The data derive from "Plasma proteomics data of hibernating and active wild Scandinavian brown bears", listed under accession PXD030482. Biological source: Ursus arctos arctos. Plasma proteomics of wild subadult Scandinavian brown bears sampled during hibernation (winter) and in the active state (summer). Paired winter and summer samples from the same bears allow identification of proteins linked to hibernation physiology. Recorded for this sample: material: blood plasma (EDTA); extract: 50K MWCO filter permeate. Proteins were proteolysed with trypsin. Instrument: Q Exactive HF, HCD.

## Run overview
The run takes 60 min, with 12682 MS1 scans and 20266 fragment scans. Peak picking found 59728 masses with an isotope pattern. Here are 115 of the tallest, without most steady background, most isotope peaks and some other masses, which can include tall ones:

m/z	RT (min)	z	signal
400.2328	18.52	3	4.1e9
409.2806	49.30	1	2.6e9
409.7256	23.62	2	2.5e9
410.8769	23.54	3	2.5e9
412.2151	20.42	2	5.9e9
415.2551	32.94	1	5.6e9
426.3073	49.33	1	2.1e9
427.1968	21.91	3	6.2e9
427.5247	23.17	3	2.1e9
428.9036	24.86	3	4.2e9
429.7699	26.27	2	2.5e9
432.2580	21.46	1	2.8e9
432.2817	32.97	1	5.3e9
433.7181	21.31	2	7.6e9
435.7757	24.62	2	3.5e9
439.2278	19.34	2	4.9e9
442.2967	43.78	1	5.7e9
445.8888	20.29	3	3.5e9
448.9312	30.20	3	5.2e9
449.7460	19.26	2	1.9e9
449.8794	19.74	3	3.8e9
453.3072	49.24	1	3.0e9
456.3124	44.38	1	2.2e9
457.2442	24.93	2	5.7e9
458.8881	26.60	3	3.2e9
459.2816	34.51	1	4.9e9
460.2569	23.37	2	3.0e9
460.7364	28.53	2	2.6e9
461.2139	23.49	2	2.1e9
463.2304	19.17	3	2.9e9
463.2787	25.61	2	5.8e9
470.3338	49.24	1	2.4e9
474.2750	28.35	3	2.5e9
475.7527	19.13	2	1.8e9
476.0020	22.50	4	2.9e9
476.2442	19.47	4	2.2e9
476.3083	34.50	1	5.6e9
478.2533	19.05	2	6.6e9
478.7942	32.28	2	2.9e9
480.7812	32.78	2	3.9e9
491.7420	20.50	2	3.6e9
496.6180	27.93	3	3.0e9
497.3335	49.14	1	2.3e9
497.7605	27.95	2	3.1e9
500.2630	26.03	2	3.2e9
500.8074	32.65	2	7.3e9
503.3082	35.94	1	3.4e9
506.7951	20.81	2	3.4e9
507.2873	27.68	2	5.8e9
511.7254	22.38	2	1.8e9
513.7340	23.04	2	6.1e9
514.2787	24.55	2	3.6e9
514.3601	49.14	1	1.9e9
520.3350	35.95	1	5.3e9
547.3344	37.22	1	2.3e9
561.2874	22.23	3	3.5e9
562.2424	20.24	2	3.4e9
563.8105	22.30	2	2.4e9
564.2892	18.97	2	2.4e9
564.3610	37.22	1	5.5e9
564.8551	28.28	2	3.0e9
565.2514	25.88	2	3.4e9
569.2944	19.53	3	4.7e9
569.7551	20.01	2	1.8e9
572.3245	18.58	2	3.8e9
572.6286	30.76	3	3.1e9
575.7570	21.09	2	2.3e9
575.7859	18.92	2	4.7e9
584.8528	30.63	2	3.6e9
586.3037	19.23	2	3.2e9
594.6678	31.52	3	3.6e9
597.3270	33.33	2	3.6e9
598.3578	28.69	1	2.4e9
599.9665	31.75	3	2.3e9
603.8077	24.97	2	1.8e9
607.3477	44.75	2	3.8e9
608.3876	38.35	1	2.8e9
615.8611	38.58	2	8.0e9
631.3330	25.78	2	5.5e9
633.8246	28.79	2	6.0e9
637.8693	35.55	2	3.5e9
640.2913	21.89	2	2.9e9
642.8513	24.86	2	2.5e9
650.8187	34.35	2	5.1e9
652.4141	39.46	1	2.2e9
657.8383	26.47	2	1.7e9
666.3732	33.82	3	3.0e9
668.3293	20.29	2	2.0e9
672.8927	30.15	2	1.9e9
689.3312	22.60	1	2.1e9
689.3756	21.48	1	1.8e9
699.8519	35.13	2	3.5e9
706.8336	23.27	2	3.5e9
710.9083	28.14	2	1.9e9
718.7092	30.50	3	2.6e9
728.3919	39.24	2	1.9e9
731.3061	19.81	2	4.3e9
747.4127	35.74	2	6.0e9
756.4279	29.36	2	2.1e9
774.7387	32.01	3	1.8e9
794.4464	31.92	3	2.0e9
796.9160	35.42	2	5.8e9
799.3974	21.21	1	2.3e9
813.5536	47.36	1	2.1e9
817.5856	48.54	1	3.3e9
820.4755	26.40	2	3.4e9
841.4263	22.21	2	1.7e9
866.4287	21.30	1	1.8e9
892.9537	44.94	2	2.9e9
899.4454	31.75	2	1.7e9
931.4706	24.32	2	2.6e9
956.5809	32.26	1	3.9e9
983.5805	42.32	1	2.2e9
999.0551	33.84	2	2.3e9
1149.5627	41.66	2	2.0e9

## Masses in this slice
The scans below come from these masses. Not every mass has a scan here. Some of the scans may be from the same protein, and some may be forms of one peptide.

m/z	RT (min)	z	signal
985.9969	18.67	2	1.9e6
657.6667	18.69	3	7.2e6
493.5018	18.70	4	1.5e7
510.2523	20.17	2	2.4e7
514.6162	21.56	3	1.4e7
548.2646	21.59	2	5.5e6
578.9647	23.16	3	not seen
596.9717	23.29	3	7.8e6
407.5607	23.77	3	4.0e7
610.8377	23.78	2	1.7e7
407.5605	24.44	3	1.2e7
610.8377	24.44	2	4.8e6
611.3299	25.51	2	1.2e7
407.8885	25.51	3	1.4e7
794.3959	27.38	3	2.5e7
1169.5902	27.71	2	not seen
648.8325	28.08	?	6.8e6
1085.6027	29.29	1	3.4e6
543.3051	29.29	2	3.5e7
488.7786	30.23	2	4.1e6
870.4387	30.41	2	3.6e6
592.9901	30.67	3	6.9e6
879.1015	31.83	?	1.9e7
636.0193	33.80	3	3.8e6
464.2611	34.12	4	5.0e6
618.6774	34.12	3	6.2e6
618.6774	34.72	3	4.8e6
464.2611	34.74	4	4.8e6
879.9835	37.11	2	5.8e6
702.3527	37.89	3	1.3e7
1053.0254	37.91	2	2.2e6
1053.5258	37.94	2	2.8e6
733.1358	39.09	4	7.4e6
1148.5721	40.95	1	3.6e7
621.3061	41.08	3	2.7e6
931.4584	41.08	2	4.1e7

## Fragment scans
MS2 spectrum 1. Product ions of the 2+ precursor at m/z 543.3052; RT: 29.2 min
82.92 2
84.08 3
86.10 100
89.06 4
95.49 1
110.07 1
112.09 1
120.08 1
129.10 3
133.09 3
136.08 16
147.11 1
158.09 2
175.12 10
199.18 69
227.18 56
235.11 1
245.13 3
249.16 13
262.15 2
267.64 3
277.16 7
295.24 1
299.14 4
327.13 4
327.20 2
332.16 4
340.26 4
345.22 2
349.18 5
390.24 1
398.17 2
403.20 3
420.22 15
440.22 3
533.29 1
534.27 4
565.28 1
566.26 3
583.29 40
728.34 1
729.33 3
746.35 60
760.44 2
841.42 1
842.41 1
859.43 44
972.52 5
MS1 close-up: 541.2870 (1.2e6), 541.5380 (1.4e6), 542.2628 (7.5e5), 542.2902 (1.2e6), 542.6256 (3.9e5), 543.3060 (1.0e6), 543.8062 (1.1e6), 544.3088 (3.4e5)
Candidate sequences:
  LLIYYASSR, 0.99
Protein: a variant or close relative of Ig-like domain-containing protein (A0A452SNV2, Ursus americanus)
Fragment ions: 175.12 [y1] | 262.15 [y2] | 349.18 [y3] | 420.22 [y4] | 583.29 [y5] | 746.35 [y6] | 859.43 [y7] | 972.52 [y8] | 227.18 [b2] | 340.26 [b3] | 158.09 [y1-17] | 245.13 [y2-17] | 332.16 [y3-17] | 403.20 [y4-17] | 565.28 [y5-18] | 566.26 [y5-17] | 728.34 [y6-18] | 729.33 [y6-17] | 841.42 [y7-18] | 842.41 [y7-17] | 199.18 [a2] | 235.11 [int YA] | 249.16 [int IY-28] | 277.16 [int IY] | 299.14 [int YY-28] | 327.13 [int YY] | 390.24 [int LIY] | 398.17 [int YYA] | 440.22 [int IYY] | 86.10 [imm(L/I)] | 112.09 [imm(R-17)] | 136.08 [imm(Y)]

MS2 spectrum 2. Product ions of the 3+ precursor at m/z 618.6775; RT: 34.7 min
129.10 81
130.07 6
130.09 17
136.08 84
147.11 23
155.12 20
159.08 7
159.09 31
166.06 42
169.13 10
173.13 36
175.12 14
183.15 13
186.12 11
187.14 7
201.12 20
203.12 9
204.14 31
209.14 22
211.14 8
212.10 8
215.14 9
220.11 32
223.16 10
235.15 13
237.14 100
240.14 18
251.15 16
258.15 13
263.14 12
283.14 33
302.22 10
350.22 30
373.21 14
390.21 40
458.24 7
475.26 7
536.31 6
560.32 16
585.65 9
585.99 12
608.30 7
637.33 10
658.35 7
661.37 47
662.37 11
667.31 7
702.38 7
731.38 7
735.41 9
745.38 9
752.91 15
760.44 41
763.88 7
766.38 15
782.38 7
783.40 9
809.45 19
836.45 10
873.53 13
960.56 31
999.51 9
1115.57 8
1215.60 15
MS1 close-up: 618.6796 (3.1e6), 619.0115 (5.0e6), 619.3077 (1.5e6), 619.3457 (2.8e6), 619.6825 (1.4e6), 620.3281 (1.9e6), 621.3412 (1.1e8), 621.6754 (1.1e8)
Candidate sequences:
  VHLTGEEKSLVTGLWGK, 0.99
Protein: Hemoglobin subunit beta (HBB, P68011, Ursus maritimus) (or a close relative)
Fragment ions: 147.11 [y1] | 204.14 [y2] | 390.21 [y3] | 560.32 [y5] | 661.37 [y6] | 760.44 [y7] | 873.53 [y8] | 960.56 [y9] | 702.38 [y13(2+)] | 752.91 [y14(2+)] | 809.45 [y15(2+)] | 585.65 [y16(3+)] | 237.14 [b2] | 350.22 [b3] | 637.33 [b6] | 766.38 [b7] | 129.10 [y1-18] | 130.09 [y1-17] | 186.12 [y2-18] | 536.31 [y10-17(2+)] | 209.14 [a2] | 159.08 [int TG] | 173.13 [int SL-28] | 187.14 [int LT-28] | 201.12 [int SL] | 215.14 [int LT] | 223.16 [int HL-28] | 240.14 [int EK-18] | 251.15 [int HL] | 258.15 [int EK] | 159.09 [imm(W)] | 585.99 [y16(3+) 13C]

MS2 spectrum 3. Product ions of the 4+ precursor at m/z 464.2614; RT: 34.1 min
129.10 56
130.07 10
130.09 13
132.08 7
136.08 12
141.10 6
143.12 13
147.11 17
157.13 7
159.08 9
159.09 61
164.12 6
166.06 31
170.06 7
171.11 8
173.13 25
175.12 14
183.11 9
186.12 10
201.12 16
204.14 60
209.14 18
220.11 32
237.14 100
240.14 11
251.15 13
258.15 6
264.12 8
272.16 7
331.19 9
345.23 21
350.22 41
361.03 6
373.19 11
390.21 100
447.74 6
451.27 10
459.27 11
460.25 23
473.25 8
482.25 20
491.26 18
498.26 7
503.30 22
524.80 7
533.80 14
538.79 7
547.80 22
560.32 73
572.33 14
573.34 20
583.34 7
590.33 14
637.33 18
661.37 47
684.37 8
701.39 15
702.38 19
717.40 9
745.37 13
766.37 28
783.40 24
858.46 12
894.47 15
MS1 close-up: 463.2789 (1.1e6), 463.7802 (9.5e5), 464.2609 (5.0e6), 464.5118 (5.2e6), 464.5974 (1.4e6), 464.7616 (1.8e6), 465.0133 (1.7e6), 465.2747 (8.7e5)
The same neutral mass as scan 2, in a different charge state. The peaks in common include that scan's b6, b7, y1, y2, y3, y5, y6 and y13(2+).
Candidate sequences:
  VHLTGEEKSLVTGLWGK, 0.99
Protein: Hemoglobin subunit beta (HBB, P68011, Ursus maritimus) (or a close relative)
Fragment ions: 147.11 [y1] | 204.14 [y2] | 390.21 [y3] | 503.30 [y4] | 560.32 [y5] | 661.37 [y6] | 331.19 [y6(2+)] | 702.38 [y13(2+)] | 237.14 [b2] | 350.22 [b3] | 451.27 [b4] | 637.33 [b6] | 766.37 [b7] | 894.47 [b8] | 447.74 [b8(2+)] | 491.26 [b9(2+)] | 547.80 [b10(2+)] | 129.10 [y1-18] | 130.09 [y1-17] | 186.12 [y2-18] | 373.19 [y3-17] | 482.25 [b9-18(2+)] | 538.79 [b10-18(2+)] | 209.14 [a2] | 143.12 [int GL-28] | 159.08 [int TG] | 171.11 [int GL] | 173.13 [int SL-28] | 183.11 [int SL-18] | 201.12 [int SL] | 240.14 [int EK-18] | 251.15 [int HL] | 258.15 [int EK] | 272.16 [int LTG] | 159.09 [imm(W)]

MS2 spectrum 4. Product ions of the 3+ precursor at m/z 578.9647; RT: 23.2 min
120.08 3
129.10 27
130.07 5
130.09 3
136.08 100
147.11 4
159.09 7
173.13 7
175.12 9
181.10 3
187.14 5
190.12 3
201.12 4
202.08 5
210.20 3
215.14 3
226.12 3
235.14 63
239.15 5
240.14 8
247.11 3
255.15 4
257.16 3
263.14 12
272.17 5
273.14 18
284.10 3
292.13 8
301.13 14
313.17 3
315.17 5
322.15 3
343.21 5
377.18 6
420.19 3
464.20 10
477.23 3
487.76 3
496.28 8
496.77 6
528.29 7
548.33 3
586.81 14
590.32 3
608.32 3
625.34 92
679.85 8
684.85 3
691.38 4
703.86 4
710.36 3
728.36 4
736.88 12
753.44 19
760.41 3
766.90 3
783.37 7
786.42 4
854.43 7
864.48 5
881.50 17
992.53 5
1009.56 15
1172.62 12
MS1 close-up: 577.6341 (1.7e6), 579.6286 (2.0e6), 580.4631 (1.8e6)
Candidate sequences:
  YVNWYQQKPGQAPR, 0.99
Protein: Ig-like domain-containing protein (A0A452SNV2, Ursus americanus)
Fragment ions: 175.12 [y1] | 272.17 [y2] | 343.21 [y3] | 528.29 [y5] | 625.34 [y6] | 313.17 [y6(2+)] | 753.44 [y7] | 881.50 [y8] | 1009.56 [y9] | 1172.62 [y10] | 586.81 [y10(2+)] | 679.85 [y11(2+)] | 736.88 [y12(2+)] | 786.42 [y13(2+)] | 263.14 [b2] | 255.15 [y2-17] | 608.32 [y6-17] | 864.48 [y8-17] | 992.53 [y9-17] | 496.77 [y9-17(2+)] | 728.36 [y12-17(2+)] | 235.14 [a2] | 273.14 [int NW-28] | 292.13 [int YQ] | 301.13 [int NW] | 420.19 [int YQQ] | 464.20 [int NWY] | 136.08 [imm(Y)] | 159.09 [imm(W)]

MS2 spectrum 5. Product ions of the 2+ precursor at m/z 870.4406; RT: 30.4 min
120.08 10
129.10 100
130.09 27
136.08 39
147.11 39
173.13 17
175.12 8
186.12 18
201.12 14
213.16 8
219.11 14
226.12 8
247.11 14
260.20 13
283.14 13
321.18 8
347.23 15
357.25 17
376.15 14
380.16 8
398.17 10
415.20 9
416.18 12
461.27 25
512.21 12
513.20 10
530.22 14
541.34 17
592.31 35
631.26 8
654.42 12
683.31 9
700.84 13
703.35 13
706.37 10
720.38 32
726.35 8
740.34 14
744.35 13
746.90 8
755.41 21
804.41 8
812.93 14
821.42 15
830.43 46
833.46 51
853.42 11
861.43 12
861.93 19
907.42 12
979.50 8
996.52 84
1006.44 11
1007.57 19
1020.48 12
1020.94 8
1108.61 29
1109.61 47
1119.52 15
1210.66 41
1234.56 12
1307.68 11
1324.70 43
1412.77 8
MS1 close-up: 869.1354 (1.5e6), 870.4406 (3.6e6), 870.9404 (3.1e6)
Candidate sequences:
  DN(+0.98)GKNTLYLQMNSLK, 0.99
Protein: Ig-like domain-containing protein (A0A452T3U3, Ursus maritimus)
Fragment ions: 147.11 [y1] | 260.20 [y2] | 347.23 [y3] | 461.27 [y4] | 592.31 [y5] | 720.38 [y6] | 833.46 [y7] | 996.52 [y8] | 1109.61 [y9] | 1210.66 [y10] | 1324.70 [y11] | 755.41 [y13(2+)] | 812.93 [y14(2+)] | 416.18 [b4] | 530.22 [b5] | 631.26 [b6] | 744.35 [b7] | 907.42 [b8] | 129.10 [y1-18] | 130.09 [y1-17] | 703.35 [y6-17] | 979.50 [y8-17] | 1307.68 [y11-17] | 746.90 [y13-17(2+)] | 804.41 [y14-17(2+)] | 398.17 [b4-18] | 512.21 [b5-18] | 513.20 [b5-17] | 726.35 [b7-18] | 861.43 [parent-18(2+)] | 861.93 [parent-17(2+)] | 173.13 [int SL-28] | 186.12 [int GK] | 201.12 [int SL] | 415.20 [int N(+0.98)GKN] | 136.08 [imm(Y)]

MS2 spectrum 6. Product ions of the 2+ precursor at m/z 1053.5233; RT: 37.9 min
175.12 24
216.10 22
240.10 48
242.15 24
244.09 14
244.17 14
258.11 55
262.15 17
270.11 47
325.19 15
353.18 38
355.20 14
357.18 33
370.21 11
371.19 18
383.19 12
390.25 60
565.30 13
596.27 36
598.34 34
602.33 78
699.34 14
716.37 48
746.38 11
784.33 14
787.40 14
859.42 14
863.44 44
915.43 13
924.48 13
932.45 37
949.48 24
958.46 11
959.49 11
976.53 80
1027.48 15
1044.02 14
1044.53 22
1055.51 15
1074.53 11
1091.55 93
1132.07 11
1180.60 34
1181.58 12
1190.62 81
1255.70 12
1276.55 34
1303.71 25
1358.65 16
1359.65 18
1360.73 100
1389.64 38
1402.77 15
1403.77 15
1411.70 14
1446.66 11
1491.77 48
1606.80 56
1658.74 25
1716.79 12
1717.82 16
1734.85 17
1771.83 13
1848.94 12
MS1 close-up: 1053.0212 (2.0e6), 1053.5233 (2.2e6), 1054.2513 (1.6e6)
Candidate sequences:
  EQLQDMGLVDLFNPDKSR at M+1, 0.99
Protein: Antithrombin-III (SERPINC1, A0A452RZB4, Ursus americanus)
Fragment ions: 175.12 [y1] | 262.15 [y2] | 390.25 [y3] | 602.33 [y5] | 716.37 [y6] | 863.44 [y7] | 976.53 [y8] | 1091.55 [y9] | 1190.62 [y10] | 1303.71 [y11] | 1360.73 [y12] | 1491.77 [y13] | 746.38 [y13(2+)] | 1606.80 [y14] | 1734.85 [y15] | 924.48 [y16(2+)] | 258.11 [b2] | 371.19 [b3] | 915.43 [b8] | 699.34 [y6-17] | 959.49 [y8-17] | 1074.53 [y9-17] | 1717.82 [y15-17] | 859.42 [y15-17(2+)] | 240.10 [b2-18] | 353.18 [b3-18] | 596.27 [b5-18] | 784.33 [b7-18] | 1044.02 [parent-18(2+)] | 216.10 [int QD-28] | 242.15 [int QL] | 244.09 [int QD] | 357.18 [int LQD] | 370.21 [int QLQ] | 1044.53 [parent-18(2+) 13C]

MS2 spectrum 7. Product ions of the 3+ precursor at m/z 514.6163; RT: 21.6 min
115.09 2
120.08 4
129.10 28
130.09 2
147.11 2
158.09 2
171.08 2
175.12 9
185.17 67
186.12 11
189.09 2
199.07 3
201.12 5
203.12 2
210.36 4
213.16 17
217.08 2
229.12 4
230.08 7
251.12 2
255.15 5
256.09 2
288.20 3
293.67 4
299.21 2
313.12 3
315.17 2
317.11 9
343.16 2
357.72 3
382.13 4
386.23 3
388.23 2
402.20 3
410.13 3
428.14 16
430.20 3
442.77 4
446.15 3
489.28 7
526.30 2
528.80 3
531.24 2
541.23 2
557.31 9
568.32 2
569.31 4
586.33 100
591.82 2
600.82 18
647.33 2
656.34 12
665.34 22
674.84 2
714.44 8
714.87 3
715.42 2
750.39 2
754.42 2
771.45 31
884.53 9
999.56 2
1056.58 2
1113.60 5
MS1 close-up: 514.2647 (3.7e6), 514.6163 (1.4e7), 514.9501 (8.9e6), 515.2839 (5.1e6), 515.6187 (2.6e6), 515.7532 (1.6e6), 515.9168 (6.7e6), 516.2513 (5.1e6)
Candidate sequences:
  LVESGGDLGKPGGSLR, 0.99
Protein: Ig-like domain-containing protein (A0A452T3U3, Ursus maritimus)
Fragment ions: 175.12 [y1] | 288.20 [y2] | 489.28 [y5] | 586.33 [y6] | 293.67 [y6(2+)] | 714.44 [y7] | 357.72 [y7(2+)] | 771.45 [y8] | 386.23 [y8(2+)] | 884.53 [y9] | 442.77 [y9(2+)] | 999.56 [y10] | 1056.58 [y11] | 528.80 [y11(2+)] | 1113.60 [y12] | 557.31 [y12(2+)] | 600.82 [y13(2+)] | 665.34 [y14(2+)] | 714.87 [y15(2+)] | 213.16 [b2] | 158.09 [y1-17] | 568.32 [y6-18] | 569.31 [y6-17] | 754.42 [y8-17] | 591.82 [y13-18(2+)] | 656.34 [y14-18(2+)] | 185.17 [a2] | 186.12 [int GK] | 189.09 [int ES-28] | 199.07 [int ES-18] | 201.12 [int SL] | 217.08 [int ES] | 229.12 [int VE] | 230.08 [int GGD] | 299.21 [int LGK] | 315.17 [int GGSL] | 317.11 [int SGGD] | 343.16 [int GGDL]

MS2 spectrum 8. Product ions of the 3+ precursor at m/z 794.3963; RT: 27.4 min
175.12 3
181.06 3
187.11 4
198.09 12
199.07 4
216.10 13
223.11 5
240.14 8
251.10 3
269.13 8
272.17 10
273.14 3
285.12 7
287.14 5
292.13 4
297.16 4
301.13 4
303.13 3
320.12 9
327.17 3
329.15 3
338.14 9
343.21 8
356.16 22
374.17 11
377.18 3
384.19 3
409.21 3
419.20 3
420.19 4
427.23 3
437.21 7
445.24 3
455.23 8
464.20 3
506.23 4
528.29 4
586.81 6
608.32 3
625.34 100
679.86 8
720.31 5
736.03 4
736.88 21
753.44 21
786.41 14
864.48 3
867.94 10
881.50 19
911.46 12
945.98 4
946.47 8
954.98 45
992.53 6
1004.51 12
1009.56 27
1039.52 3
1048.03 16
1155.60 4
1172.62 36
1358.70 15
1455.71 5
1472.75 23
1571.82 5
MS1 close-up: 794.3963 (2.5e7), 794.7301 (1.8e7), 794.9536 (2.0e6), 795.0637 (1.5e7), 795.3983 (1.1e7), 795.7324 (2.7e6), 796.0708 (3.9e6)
Relative to scan 4, the neutral mass is about 646.29 Da heavier. The peaks in common include that scan's y7, y8, y9, y10, y10(2+), y11(2+), y12(2+) and y13(2+).
Candidate sequences:
  ASQSVSSYVNWYQQKPGQAPR, 0.99
Protein: Ig-like domain-containing protein (A0A452SNV2, Ursus americanus)
Fragment ions: 175.12 [y1] | 272.17 [y2] | 343.21 [y3] | 528.29 [y5] | 625.34 [y6] | 753.44 [y7] | 881.50 [y8] | 1009.56 [y9] | 1172.62 [y10] | 586.81 [y10(2+)] | 1358.70 [y11] | 679.86 [y11(2+)] | 1472.75 [y12] | 736.88 [y12(2+)] | 1571.82 [y13] | 786.41 [y13(2+)] | 867.94 [y14(2+)] | 911.46 [y15(2+)] | 954.98 [y16(2+)] | 1004.51 [y17(2+)] | 1048.03 [y18(2+)] | 287.14 [b3] | 374.17 [b4] | 608.32 [y6-17] | 864.48 [y8-17] | 992.53 [y9-17] | 1155.60 [y10-17] | 1455.71 [y12-17] | 945.98 [y16-18(2+)] | 946.47 [y16-17(2+)] | 1039.52 [y18-17(2+)] | 269.13 [b3-18] | 356.16 [b4-18] | 455.23 [b5-18] | 187.11 [int SV] | 198.09 [int SQ-18] | 216.10 [int SQ] | 223.11 [int SY-28] | 251.10 [int SY] | 273.14 [int NW-28] | 285.12 [int SQS-18] | 292.13 [int YQ] | 297.16 [int QAP] | 301.13 [int NW] | 303.13 [int SQS] | 320.12 [int SSY-18] | 338.14 [int SSY] | 377.18 [int YVN] | 420.19 [int YQQ] | 464.20 [int NWY]

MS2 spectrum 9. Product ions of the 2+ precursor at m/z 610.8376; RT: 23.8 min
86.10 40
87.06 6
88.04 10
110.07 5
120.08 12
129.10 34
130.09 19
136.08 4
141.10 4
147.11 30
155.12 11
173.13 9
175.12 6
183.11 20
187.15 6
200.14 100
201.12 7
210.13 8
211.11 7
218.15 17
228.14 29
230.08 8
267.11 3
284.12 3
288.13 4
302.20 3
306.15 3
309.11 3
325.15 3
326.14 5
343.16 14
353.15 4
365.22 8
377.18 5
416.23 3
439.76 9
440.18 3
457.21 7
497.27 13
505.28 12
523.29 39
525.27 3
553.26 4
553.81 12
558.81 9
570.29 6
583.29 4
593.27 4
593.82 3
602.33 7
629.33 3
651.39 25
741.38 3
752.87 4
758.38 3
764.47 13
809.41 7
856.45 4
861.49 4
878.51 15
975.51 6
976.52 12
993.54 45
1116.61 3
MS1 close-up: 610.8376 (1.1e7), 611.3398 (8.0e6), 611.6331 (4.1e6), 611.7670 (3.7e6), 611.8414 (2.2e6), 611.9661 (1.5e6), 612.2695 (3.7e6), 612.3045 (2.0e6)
Candidate sequences:
  NLDNLKGTFAK, 0.99
Protein: Hemoglobin subunit beta (HBB, P68011, Ursus maritimus) (or a close relative)
Fragment ions: 147.11 [y1] | 218.15 [y2] | 365.22 [y3] | 523.29 [y5] | 651.39 [y6] | 764.47 [y7] | 878.51 [y8] | 439.76 [y8(2+)] | 993.54 [y9] | 497.27 [y9(2+)] | 553.81 [y10(2+)] | 228.14 [b2] | 343.16 [b3] | 457.21 [b4] | 570.29 [b5] | 856.45 [b8] | 129.10 [y1-18] | 130.09 [y1-17] | 201.12 [y2-17] | 505.28 [y5-18] | 861.49 [y8-17] | 976.52 [y9-17] | 211.11 [b2-17] | 325.15 [b3-18] | 326.14 [b3-17] | 440.18 [b4-17] | 553.26 [b5-17] | 87.06 [a1] | 200.14 [a2] | 602.33 [parent-17(2+)] | 230.08 [int DN] | 288.13 [int GTF-18] | 306.15 [int GTF] | 377.18 [int GTFA] | 86.10 [imm(L/I)] | 88.04 [imm(D)] | 120.08 [imm(F)]

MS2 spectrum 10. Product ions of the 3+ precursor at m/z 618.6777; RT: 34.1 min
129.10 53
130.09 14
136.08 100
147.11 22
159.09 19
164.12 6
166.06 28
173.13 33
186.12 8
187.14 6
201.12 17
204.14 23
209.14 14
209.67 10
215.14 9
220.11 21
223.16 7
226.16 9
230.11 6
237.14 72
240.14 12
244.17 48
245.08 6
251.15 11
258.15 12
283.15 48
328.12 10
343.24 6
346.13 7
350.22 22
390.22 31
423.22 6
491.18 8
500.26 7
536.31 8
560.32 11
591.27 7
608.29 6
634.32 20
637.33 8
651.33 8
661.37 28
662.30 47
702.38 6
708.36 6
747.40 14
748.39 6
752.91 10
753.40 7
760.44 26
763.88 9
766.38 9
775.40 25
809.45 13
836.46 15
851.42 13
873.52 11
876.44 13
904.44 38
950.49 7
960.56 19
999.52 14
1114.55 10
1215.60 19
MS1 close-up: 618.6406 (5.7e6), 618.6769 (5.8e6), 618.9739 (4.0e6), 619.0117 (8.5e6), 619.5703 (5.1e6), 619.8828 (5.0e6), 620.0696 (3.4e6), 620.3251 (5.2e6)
The same precursor as scan 2. Shared peaks include scan 2's y5, y6, y7, y8, y9, y13(2+), y14(2+) and y15(2+).
Candidate sequences:
  VHLTGEEKSLVTGLWGK, 0.99
Protein: Hemoglobin subunit beta (HBB, P68011, Ursus maritimus) (or a close relative)
Fragment ions: 147.11 [y1] | 204.14 [y2] | 390.22 [y3] | 560.32 [y5] | 661.37 [y6] | 760.44 [y7] | 873.52 [y8] | 960.56 [y9] | 702.38 [y13(2+)] | 752.91 [y14(2+)] | 809.45 [y15(2+)] | 237.14 [b2] | 350.22 [b3] | 637.33 [b6] | 766.38 [b7] | 129.10 [y1-18] | 130.09 [y1-17] | 186.12 [y2-18] | 209.14 [a2] | 240.14 [int VTG-18] | 258.15 [int VTG] | 159.09 [imm(W)]
Probable second peptide in the scan: YFQTVTDYGKDLFEK [z=3] - 423.22 [y3] | 536.31 [y4] | 651.33 [y5] | 836.46 [y7] | 999.52 [y8] | 1114.55 [y9] | 1215.60 [y10]

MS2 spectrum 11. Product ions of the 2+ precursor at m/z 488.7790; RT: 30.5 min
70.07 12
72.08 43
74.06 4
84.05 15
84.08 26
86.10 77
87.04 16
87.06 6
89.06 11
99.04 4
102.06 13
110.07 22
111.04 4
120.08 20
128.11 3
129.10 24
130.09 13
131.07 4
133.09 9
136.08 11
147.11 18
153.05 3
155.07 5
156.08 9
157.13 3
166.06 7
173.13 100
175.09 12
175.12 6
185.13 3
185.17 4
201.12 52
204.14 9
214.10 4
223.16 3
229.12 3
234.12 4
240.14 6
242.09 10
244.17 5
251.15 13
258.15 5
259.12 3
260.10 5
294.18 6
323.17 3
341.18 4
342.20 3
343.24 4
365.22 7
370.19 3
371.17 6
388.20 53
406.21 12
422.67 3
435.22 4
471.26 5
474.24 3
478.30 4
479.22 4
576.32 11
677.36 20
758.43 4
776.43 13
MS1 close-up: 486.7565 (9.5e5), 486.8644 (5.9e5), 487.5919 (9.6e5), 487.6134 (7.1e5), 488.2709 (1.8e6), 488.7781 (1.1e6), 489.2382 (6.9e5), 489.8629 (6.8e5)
Candidate sequences:
  SLVTGLW(+15.99)GK, 0.90
Protein: Hemoglobin subunit beta (HBB, P68011, Ursus maritimus) (or a close relative)
Fragment ions: 147.11 [y1] | 204.14 [y2] | 406.21 [y3] | 576.32 [y5] | 677.36 [y6] | 776.43 [y7] | 201.12 [b2] | 129.10 [y1-18] | 130.09 [y1-17] | 388.20 [y3-18] | 758.43 [y7-18] | 173.13 [a2] | 240.14 [int VTG-18] | 258.15 [int VTG] | 260.10 [int W(+15.99)G] | 474.24 [int TGLW(+15.99)] | 72.08 [imm(V)] | 74.06 [imm(T)] | 84.08 [imm(K-17)] | 86.10 [imm(L/I)]

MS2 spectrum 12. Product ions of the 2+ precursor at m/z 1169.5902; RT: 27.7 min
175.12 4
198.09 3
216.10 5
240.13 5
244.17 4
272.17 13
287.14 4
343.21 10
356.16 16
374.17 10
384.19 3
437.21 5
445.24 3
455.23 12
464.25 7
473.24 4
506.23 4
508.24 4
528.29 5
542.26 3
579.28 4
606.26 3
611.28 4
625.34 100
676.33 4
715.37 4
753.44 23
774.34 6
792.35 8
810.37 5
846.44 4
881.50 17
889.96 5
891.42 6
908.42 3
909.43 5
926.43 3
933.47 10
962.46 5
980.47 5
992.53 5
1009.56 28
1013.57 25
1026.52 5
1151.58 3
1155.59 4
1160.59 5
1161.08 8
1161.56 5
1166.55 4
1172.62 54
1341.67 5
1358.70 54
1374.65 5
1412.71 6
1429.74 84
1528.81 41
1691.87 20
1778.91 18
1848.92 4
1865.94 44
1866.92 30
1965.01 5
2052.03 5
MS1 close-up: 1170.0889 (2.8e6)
Candidate sequences:
  ASQSVSSYVAWYQQKPGQAPR, 0.99
Protein: a variant or close relative of Ig-like domain-containing protein (A0A452SNV2, Ursus americanus)
Fragment ions: 175.12 [y1] | 272.17 [y2] | 343.21 [y3] | 528.29 [y5] | 625.34 [y6] | 753.44 [y7] | 881.50 [y8] | 1009.56 [y9] | 1172.62 [y10] | 1358.70 [y11] | 1429.74 [y12] | 715.37 [y12(2+)] | 1528.81 [y13] | 1691.87 [y14] | 846.44 [y14(2+)] | 1778.91 [y15] | 889.96 [y15(2+)] | 1865.94 [y16] | 933.47 [y16(2+)] | 1965.01 [y17] | 2052.03 [y18] | 1026.52 [y18(2+)] | 287.14 [b3] | 374.17 [b4] | 473.24 [b5] | 810.37 [b8] | 909.43 [b9] | 980.47 [b10] | 1166.55 [b11] | 992.53 [y9-17] | 1155.59 [y10-17] | 1341.67 [y11-17] | 1412.71 [y12-17] | 1848.92 [y16-17] | 356.16 [b4-18] | 455.23 [b5-18] | 542.26 [b6-18] | 792.35 [b8-18] | 891.42 [b9-18] | 962.46 [b10-18] | 445.24 [a5] | 1160.59 [parent-18(2+)] | 1161.08 [parent-17(2+)] | 198.09 [int SQ-18] | 216.10 [int SQ]

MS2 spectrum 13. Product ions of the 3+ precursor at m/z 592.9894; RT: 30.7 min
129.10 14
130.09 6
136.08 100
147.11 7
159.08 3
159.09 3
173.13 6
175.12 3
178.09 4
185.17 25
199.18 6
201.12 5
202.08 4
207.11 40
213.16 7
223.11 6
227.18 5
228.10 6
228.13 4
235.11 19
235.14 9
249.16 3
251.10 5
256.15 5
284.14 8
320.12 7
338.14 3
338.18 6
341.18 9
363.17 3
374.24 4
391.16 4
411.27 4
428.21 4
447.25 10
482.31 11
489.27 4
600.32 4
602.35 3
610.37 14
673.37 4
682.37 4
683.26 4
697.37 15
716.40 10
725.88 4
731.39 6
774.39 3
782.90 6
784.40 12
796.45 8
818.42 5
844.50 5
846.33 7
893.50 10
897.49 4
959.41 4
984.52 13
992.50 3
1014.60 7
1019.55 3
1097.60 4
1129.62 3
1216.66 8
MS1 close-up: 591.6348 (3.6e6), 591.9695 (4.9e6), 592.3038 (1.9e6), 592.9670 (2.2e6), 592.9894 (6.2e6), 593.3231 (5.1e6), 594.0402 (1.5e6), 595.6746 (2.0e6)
Candidate sequences:
  VLNSFSDGLKNLDNLK, 0.99
Protein: Hemoglobin subunit beta (HBB, P68011, Ursus maritimus) (or a close relative)
Fragment ions: 147.11 [y1] | 374.24 [y3] | 489.27 [y4] | 602.35 [y5] | 716.40 [y6] | 844.50 [y7] | 1014.60 [y9] | 1129.62 [y10] | 1216.66 [y11] | 682.37 [y12(2+)] | 725.88 [y13(2+)] | 782.90 [y14(2+)] | 213.16 [b2] | 129.10 [y1-18] | 130.09 [y1-17] | 600.32 [y11-17(2+)] | 774.39 [y14-17(2+)] | 185.17 [a2]

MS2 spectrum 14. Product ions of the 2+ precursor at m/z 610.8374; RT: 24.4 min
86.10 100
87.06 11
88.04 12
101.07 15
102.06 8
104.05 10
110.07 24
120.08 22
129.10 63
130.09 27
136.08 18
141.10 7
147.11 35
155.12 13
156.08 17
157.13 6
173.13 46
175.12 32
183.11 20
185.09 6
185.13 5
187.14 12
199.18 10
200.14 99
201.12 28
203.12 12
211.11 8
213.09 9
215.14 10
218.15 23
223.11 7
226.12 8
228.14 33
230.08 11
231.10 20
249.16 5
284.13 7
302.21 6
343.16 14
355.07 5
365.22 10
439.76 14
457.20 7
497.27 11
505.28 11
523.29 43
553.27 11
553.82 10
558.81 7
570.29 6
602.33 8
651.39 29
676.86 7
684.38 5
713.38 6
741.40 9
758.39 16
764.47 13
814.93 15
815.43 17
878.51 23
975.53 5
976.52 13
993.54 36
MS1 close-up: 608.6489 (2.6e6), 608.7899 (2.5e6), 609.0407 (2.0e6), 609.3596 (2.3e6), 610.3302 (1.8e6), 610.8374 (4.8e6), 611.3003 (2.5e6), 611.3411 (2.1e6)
Same precursor as scan 9. The peaks in common include scan 9's y5, y6, y7, y8, y8(2+), y9, y9(2+) and y10(2+).
Candidate sequences:
  NLDNLKGTFAK, 0.99
Protein: Hemoglobin subunit beta (HBB, P68011, Ursus maritimus) (or a close relative)
Fragment ions: 147.11 [y1] | 218.15 [y2] | 365.22 [y3] | 523.29 [y5] | 651.39 [y6] | 764.47 [y7] | 878.51 [y8] | 439.76 [y8(2+)] | 993.54 [y9] | 497.27 [y9(2+)] | 553.82 [y10(2+)] | 228.14 [b2] | 343.16 [b3] | 570.29 [b5] | 129.10 [y1-18] | 130.09 [y1-17] | 201.12 [y2-17] | 505.28 [y5-18] | 975.53 [y9-18] | 976.52 [y9-17] | 211.11 [b2-17] | 553.27 [b5-17] | 87.06 [a1] | 200.14 [a2] | 602.33 [parent-17(2+)] | 230.08 [int DN] | 86.10 [imm(L/I)] | 88.04 [imm(D)] | 120.08 [imm(F)]

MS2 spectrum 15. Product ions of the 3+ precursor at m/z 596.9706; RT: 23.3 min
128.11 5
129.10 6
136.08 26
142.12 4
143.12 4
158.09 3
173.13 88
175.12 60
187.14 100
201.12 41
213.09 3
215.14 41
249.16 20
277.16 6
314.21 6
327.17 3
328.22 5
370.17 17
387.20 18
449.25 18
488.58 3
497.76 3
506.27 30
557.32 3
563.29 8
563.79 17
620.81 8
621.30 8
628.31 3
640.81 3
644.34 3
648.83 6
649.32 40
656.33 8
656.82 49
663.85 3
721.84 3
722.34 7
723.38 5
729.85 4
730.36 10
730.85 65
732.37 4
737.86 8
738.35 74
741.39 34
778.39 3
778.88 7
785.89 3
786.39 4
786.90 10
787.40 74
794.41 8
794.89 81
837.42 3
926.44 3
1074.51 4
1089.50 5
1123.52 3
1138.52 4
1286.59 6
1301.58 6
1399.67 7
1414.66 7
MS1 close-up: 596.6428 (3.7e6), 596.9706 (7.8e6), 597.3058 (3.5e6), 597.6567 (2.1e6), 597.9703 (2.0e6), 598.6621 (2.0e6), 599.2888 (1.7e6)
Candidate sequences: no peptide assigned

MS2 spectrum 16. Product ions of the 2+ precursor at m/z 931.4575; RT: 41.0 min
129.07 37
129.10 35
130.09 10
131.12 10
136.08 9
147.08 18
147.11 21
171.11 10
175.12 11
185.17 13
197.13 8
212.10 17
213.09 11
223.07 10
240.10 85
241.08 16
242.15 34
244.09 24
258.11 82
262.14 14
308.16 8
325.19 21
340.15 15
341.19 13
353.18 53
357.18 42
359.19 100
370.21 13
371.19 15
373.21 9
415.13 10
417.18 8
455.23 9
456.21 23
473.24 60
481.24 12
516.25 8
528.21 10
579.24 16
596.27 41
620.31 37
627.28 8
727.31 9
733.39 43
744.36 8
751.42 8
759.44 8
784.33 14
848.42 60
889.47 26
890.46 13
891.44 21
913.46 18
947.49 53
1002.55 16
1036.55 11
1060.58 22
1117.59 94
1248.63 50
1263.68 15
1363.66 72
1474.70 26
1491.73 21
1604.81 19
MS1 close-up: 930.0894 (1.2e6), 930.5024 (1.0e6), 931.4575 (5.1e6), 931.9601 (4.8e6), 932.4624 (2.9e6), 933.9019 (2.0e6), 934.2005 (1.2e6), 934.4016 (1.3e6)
Candidate sequences:
  EQLQDMGLVDLFNPDK, 0.99
Protein: Antithrombin-III (SERPINC1, A0A452RZB4, Ursus americanus)
Fragment ions: 147.11 [y1] | 262.14 [y2] | 359.19 [y3] | 473.24 [y4] | 620.31 [y5] | 733.39 [y6] | 848.42 [y7] | 947.49 [y8] | 1060.58 [y9] | 1117.59 [y10] | 1248.63 [y11] | 1363.66 [y12] | 1491.73 [y13] | 1604.81 [y14] | 258.11 [b2] | 371.19 [b3] | 129.10 [y1-18] | 130.09 [y1-17] | 341.19 [y3-18] | 455.23 [y4-18] | 456.21 [y4-17] | 1474.70 [y13-17] | 240.10 [b2-18] | 241.08 [b2-17] | 353.18 [b3-18] | 481.24 [b4-18] | 596.27 [b5-18] | 727.31 [b6-18] | 784.33 [b7-18] | 171.11 [int GL] | 212.10 [int NP] | 213.09 [int PD] | 242.15 [int QL] | 244.09 [int QD] | 357.18 [int LQD] | 370.21 [int QLQ] | 417.18 [int DMGL]

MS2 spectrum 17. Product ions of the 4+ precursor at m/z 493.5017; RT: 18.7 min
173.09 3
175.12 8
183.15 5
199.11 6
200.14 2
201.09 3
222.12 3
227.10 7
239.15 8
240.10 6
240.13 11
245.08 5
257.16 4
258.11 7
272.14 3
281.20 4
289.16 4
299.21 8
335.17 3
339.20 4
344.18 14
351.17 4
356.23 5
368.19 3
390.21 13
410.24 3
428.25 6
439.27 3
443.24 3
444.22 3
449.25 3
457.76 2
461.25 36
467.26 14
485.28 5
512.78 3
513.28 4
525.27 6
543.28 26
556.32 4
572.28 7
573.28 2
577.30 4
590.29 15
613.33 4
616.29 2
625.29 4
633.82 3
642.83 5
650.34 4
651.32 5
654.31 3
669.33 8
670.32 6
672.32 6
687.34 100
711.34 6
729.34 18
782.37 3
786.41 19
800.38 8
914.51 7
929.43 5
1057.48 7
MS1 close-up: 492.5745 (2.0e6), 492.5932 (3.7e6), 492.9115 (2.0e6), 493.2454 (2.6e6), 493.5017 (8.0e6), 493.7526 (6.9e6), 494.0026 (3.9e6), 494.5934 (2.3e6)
Candidate sequences:
  KAVEDEGAEQKVPEATNR, 0.99
Protein: Antithrombin-III (SERPINC1, A0A452RZB4, Ursus americanus)
Fragment ions: 175.12 [y1] | 289.16 [y2] | 390.21 [y3] | 461.25 [y4] | 590.29 [y5] | 687.34 [y6] | 344.18 [y6(2+)] | 786.41 [y7] | 914.51 [y8] | 457.76 [y8(2+)] | 650.34 [y12(2+)] | 200.14 [b2] | 299.21 [b3] | 428.25 [b4] | 543.28 [b5] | 672.32 [b6] | 729.34 [b7] | 800.38 [b8] | 929.43 [b9] | 1057.48 [b10] | 642.83 [b12(2+)] | 443.24 [y4-18] | 444.22 [y4-17] | 222.12 [y4-18(2+)] | 572.28 [y5-18] | 669.33 [y6-18] | 670.32 [y6-17] | 335.17 [y6-18(2+)] | 512.78 [y9-18(2+)] | 577.30 [y10-18(2+)] | 281.20 [b3-18] | 410.24 [b4-18] | 525.27 [b5-18] | 654.31 [b6-18] | 711.34 [b7-18] | 782.37 [b8-18] | 633.82 [b12-18(2+)] | 173.09 [int AT] | 199.11 [int PE-28] | 201.09 [int AE] | 227.10 [int PE] | 240.10 [int EQ-18] | 245.08 [int ED] | 257.16 [int QK] | 258.11 [int EQ] | 356.23 [int QKV] | 485.28 [int EQKV] | 513.28 [y9-18(2+) 13C]

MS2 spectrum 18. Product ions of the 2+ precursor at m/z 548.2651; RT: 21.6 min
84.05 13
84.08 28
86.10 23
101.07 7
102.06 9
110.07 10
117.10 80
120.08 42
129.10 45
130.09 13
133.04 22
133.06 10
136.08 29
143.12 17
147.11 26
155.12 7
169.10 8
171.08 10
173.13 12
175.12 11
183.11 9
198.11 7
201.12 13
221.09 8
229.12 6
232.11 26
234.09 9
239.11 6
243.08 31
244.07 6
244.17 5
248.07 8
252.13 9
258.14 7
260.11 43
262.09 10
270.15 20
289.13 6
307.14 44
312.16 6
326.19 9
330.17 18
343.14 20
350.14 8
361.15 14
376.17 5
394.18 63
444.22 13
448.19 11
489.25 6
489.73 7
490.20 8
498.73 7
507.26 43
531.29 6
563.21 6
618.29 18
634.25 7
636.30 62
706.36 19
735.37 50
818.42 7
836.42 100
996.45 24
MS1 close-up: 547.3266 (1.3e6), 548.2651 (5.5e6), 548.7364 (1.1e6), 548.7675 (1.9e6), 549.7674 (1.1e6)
Candidate sequences:
  VC(+57.02)TVELSC(+57.02)K, 0.99
Protein: SMB domain-containing protein (A0A452QQM7, Ursus americanus)
Fragment ions: 147.11 [y1] | 307.14 [y2] | 394.18 [y3] | 507.26 [y4] | 636.30 [y5] | 735.37 [y6] | 836.42 [y7] | 996.45 [y8] | 498.73 [y8(2+)] | 260.11 [b2] | 361.15 [b3] | 129.10 [y1-18] | 130.09 [y1-17] | 289.13 [y2-18] | 376.17 [y3-18] | 489.25 [y4-18] | 618.29 [y5-18] | 818.42 [y7-18] | 489.73 [y8-18(2+)] | 343.14 [b3-18] | 232.11 [a2] | 173.13 [int TV-28] | 183.11 [int TV-18] | 201.12 [int TV] | 229.12 [int VE] | 234.09 [int C(+57.02)T-28] | 244.07 [int C(+57.02)T-18] | 248.07 [int SC(+57.02)] | 262.09 [int C(+57.02)T] | 312.16 [int TVE-18] | 330.17 [int TVE] | 490.20 [int C(+57.02)TVE] | 84.05 [imm(E-18)] | 84.08 [imm(K-17)] | 86.10 [imm(L/I)] | 102.06 [imm(E)] | 133.04 [imm(C(cam))]

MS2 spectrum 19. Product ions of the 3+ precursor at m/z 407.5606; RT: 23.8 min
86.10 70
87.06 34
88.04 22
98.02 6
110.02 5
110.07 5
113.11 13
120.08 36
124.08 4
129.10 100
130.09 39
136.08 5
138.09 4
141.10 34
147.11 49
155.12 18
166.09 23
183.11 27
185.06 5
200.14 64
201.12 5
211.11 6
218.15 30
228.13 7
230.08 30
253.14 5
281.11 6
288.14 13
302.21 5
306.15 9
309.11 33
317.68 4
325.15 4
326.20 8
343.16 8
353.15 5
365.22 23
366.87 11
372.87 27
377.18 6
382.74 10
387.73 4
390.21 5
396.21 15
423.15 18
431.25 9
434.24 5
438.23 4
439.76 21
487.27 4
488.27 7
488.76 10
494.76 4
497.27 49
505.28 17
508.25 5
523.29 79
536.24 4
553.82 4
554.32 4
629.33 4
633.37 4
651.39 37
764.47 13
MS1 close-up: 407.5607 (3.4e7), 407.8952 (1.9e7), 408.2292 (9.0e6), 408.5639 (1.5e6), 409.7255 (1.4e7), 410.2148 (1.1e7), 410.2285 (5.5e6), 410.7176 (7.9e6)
The same neutral mass as scan 14, at another charge. The peaks in common include that scan's y2, y3, y5, y6, y7, y8(2+), y9(2+) and y10(2+).
Candidate sequences:
  NLDNLKGTFAK, 0.99
Protein: Hemoglobin subunit beta (HBB, P68011, Ursus maritimus) (or a close relative)
Fragment ions: 147.11 [y1] | 218.15 [y2] | 365.22 [y3] | 183.11 [y3(2+)] | 523.29 [y5] | 651.39 [y6] | 326.20 [y6(2+)] | 764.47 [y7] | 382.74 [y7(2+)] | 439.76 [y8(2+)] | 497.27 [y9(2+)] | 553.82 [y10(2+)] | 228.13 [b2] | 343.16 [b3] | 129.10 [y1-18] | 130.09 [y1-17] | 201.12 [y2-17] | 505.28 [y5-18] | 253.14 [y5-18(2+)] | 633.37 [y6-18] | 317.68 [y6-17(2+)] | 431.25 [y8-17(2+)] | 488.27 [y9-18(2+)] | 488.76 [y9-17(2+)] | 211.11 [b2-17] | 325.15 [b3-18] | 87.06 [a1] | 200.14 [a2] | 230.08 [int DN] | 288.14 [int GTF-18] | 306.15 [int GTF] | 377.18 [int GTFA] | 434.24 [int KGTF] | 86.10 [imm(L/I)] | 88.04 [imm(D)] | 120.08 [imm(F)] | 554.32 [y10(2+) 13C]

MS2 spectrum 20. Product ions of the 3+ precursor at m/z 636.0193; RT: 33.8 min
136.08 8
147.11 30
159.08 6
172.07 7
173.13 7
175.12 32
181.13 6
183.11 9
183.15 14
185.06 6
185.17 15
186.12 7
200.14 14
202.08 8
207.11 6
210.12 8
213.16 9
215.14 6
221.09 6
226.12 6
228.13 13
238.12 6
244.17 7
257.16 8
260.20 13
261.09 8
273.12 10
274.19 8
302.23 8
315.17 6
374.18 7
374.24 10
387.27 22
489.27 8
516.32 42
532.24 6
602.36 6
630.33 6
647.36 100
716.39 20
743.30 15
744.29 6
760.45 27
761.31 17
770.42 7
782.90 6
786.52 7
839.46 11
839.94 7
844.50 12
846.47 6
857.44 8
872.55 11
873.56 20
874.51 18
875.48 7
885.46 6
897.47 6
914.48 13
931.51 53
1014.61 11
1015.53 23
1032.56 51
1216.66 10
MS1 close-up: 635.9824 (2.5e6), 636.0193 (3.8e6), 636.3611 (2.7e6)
Candidate sequences:
  KVLNSFSDGLKNLDNLK at M+1, 0.45
  KVLN(+0.98)SFSDGLKNLDNLK, 0.45
Protein: Hemoglobin subunit beta (HBB, P68011, Ursus maritimus) (or a close relative)
Fragment ions for the leading candidate: 147.11 [y1] | 260.20 [y2] | 374.24 [y3] | 489.27 [y4] | 602.36 [y5] | 716.39 [y6] | 844.50 [y7] | 1014.61 [y9] | 1216.66 [y11] | 782.90 [y14(2+)]

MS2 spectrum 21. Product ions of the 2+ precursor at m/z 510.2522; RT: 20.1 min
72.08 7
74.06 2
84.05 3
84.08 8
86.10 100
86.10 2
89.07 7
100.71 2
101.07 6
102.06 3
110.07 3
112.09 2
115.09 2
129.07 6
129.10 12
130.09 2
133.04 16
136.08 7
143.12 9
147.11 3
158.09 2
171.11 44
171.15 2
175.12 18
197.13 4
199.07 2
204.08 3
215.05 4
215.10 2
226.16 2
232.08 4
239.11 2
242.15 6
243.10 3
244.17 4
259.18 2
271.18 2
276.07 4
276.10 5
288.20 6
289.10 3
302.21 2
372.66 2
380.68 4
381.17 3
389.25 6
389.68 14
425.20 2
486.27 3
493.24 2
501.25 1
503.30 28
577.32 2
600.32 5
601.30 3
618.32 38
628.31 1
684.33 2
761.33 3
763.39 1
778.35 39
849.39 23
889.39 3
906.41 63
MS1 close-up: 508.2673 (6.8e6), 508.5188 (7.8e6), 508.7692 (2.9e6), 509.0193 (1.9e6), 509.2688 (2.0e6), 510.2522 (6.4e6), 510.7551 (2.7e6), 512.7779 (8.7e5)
Candidate sequences:
  LGAC(+57.02)DNTLR, 0.99
Protein: Antithrombin-III (SERPINC1, A0A452RZB4, Ursus americanus)
Fragment ions: 175.12 [y1] | 288.20 [y2] | 389.25 [y3] | 503.30 [y4] | 618.32 [y5] | 778.35 [y6] | 389.68 [y6(2+)] | 849.39 [y7] | 425.20 [y7(2+)] | 906.41 [y8] | 171.11 [b2] | 242.15 [b3] | 158.09 [y1-17] | 271.18 [y2-17] | 486.27 [y4-17] | 600.32 [y5-18] | 601.30 [y5-17] | 761.33 [y6-17] | 380.68 [y6-18(2+)] | 381.17 [y6-17(2+)] | 889.39 [y8-17] | 143.12 [a2] | 501.25 [parent-18(2+)] | 101.07 [int GA-28] | 129.07 [int GA] | 204.08 [int AC(+57.02)-28] | 232.08 [int AC(+57.02)] | 276.07 [int C(+57.02)D] | 289.10 [int GAC(+57.02)] | 74.06 [imm(T)] | 86.10 [imm(L/I)] | 112.09 [imm(R-17)] | 133.04 [imm(C(cam))]

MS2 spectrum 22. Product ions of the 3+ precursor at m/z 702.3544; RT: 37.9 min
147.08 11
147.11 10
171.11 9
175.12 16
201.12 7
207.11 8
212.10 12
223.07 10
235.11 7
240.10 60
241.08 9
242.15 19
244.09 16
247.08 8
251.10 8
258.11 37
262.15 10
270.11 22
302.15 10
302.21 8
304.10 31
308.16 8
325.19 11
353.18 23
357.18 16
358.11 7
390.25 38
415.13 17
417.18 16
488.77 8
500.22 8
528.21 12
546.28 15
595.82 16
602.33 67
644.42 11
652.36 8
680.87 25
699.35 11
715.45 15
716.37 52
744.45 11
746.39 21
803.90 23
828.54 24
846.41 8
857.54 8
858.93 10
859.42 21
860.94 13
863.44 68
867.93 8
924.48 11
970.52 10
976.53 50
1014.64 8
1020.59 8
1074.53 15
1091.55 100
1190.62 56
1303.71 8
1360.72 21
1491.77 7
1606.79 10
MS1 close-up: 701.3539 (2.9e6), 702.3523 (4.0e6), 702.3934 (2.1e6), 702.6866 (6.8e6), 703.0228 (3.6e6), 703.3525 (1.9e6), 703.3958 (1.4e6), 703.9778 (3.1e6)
Against scan 16, the neutral mass is about 243.14 Da heavier. The peaks in common include scan 16's b2. Moved by the same mass: scan 16's y1 to 390.25 (y3 here), y3 to 602.33 (y5 here), y4 to 716.37 (y6 here), y5 to 863.44 (y7 here), y6 to 976.53 (y8 here).
Candidate sequences:
  EQLQDMGLVDLFNPDKSR, 0.99
Protein: Antithrombin-III (SERPINC1, A0A452RZB4, Ursus americanus)
Fragment ions: 175.12 [y1] | 262.15 [y2] | 390.25 [y3] | 602.33 [y5] | 716.37 [y6] | 863.44 [y7] | 976.53 [y8] | 488.77 [y8(2+)] | 1091.55 [y9] | 546.28 [y9(2+)] | 1190.62 [y10] | 595.82 [y10(2+)] | 1303.71 [y11] | 652.36 [y11(2+)] | 1360.72 [y12] | 680.87 [y12(2+)] | 1491.77 [y13] | 746.39 [y13(2+)] | 1606.79 [y14] | 803.90 [y14(2+)] | 867.93 [y15(2+)] | 924.48 [y16(2+)] | 258.11 [b2] | 699.35 [y6-17] | 846.41 [y7-17] | 1074.53 [y9-17] | 858.93 [y15-18(2+)] | 859.42 [y15-17(2+)] | 240.10 [b2-18] | 241.08 [b2-17] | 353.18 [b3-18] | 171.11 [int GL] | 212.10 [int NP] | 242.15 [int QL] | 244.09 [int QD] | 247.08 [int DM] | 302.15 [int MGL] | 304.10 [int DMG] | 357.18 [int LQD] | 417.18 [int DMGL]

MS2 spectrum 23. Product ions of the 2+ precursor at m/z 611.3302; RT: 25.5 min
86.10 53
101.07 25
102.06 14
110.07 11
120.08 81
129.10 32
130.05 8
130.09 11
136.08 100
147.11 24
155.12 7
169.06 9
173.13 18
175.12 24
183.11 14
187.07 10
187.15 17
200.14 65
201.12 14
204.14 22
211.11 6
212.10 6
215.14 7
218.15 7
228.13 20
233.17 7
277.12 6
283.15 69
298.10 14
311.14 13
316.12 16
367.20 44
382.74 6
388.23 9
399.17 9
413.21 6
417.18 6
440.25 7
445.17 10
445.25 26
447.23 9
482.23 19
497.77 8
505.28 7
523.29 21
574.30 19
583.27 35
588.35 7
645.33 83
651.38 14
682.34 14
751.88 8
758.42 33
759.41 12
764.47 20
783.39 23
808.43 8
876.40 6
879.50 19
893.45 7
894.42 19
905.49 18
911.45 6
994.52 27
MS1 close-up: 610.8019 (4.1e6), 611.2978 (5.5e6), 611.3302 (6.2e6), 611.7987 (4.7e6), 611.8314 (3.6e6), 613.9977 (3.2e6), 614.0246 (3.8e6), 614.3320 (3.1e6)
Against scan 9, this peptide measures about 0.99 Da heavier. Shared peaks include that scan's b2, y1, y2, y5, y6 and y7. Shifted by that mass, divided by the ion's charge: that scan's y8 to 879.50, y8(2+) to 440.25, y9 to 994.52, y9(2+) to 497.77.
Candidate sequences:
  NLDN(+0.98)LKGTFAK, 0.99
Protein: Hemoglobin subunit beta (HBB, P68011, Ursus maritimus) (or a close relative)
Fragment ions: 147.11 [y1] | 218.15 [y2] | 523.29 [y5] | 651.38 [y6] | 764.47 [y7] | 382.74 [y7(2+)] | 879.50 [y8] | 440.25 [y8(2+)] | 994.52 [y9] | 497.77 [y9(2+)] | 228.13 [b2] | 129.10 [y1-18] | 130.09 [y1-17] | 201.12 [y2-17] | 505.28 [y5-18] | 211.11 [b2-17] | 682.34 [b6-17] | 200.14 [a2] | 86.10 [imm(L/I)] | 120.08 [imm(F)]

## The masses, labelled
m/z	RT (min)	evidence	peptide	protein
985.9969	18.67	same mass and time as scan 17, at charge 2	KAVEDEGAEQKVPEATNR	SERPINC1
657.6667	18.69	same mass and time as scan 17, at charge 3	KAVEDEGAEQKVPEATNR	SERPINC1
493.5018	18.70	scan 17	KAVEDEGAEQKVPEATNR	SERPINC1
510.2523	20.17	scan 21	LGAC(+57.02)DNTLR	SERPINC1
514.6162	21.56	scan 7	LVESGGDLGKPGGSLR	Ig-like domain-containing protein (A0A452T3U3)
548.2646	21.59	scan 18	VC(+57.02)TVELSC(+57.02)K	SMB domain-containing protein (A0A452QQM7)
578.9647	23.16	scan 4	YVNWYQQKPGQAPR	Ig-like domain-containing protein (A0A452SNV2)
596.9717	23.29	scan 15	not assigned	-
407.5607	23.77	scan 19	NLDNLKGTFAK	HBB (or a close relative)
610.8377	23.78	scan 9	NLDNLKGTFAK	HBB (or a close relative)
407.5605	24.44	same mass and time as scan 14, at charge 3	NLDNLKGTFAK	HBB (or a close relative)
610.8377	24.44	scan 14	NLDNLKGTFAK	HBB (or a close relative)
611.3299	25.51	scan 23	NLDN(+0.98)LKGTFAK	HBB (or a close relative)
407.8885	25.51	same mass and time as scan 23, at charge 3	NLDN(+0.98)LKGTFAK	HBB (or a close relative)
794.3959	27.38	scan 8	ASQSVSSYVNWYQQKPGQAPR	Ig-like domain-containing protein (A0A452SNV2)
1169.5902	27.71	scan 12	ASQSVSSYVAWYQQKPGQAPR	a variant or close relative of Ig-like domain-containing protein (A0A452SNV2)
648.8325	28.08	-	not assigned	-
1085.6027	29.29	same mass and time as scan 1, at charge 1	LLIYYASSR	a variant or close relative of Ig-like domain-containing protein (A0A452SNV2)
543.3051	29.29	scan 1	LLIYYASSR	a variant or close relative of Ig-like domain-containing protein (A0A452SNV2)
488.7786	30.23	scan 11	SLVTGLW(+15.99)GK	HBB (or a close relative)
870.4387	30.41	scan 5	DN(+0.98)GKNTLYLQMNSLK	Ig-like domain-containing protein (A0A452T3U3)
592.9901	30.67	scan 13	VLNSFSDGLKNLDNLK	HBB (or a close relative)
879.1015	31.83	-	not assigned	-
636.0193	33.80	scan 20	KVLNSFSDGLKNLDNLK at M+1 (uncertain)	HBB (or a close relative)
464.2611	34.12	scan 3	VHLTGEEKSLVTGLWGK	HBB (or a close relative)
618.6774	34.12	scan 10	VHLTGEEKSLVTGLWGK	HBB (or a close relative)
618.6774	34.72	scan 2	VHLTGEEKSLVTGLWGK	HBB (or a close relative)
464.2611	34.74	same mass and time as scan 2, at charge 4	VHLTGEEKSLVTGLWGK	HBB (or a close relative)
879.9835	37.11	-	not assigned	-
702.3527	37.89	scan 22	EQLQDMGLVDLFNPDKSR	SERPINC1
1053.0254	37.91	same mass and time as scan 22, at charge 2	EQLQDMGLVDLFNPDKSR	SERPINC1
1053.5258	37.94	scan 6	EQLQDMGLVDLFNPDKSR at M+1	SERPINC1
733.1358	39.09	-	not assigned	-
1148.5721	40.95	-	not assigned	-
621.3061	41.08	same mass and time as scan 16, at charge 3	EQLQDMGLVDLFNPDK	SERPINC1
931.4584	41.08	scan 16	EQLQDMGLVDLFNPDK	SERPINC1

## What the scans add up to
- Scans 1, 4, 8 and 12: 4 peptides of Ig-like domain-containing protein (A0A452SNV2, Ursus americanus) or of its close relatives.
- Scans 2, 3, 9, 10, 11, 13, 14, 19, 20 and 23: 5 peptides of Hemoglobin subunit beta (HBB, P68011, Ursus maritimus). These scans cover residues 1-17 and 66-87 of its 146 residues.
- Scans 5 and 7: 2 peptides of Ig-like domain-containing protein (A0A452T3U3, Ursus maritimus). These scans cover residues 4-19 and 73-87 of its 97 residues.
- Scans 6, 16, 17, 21 and 22: 4 peptides of Antithrombin-III (SERPINC1, A0A452RZB4, Ursus americanus). These scans cover residues 62-79, 125-133 and 366-383 of its 465 residues.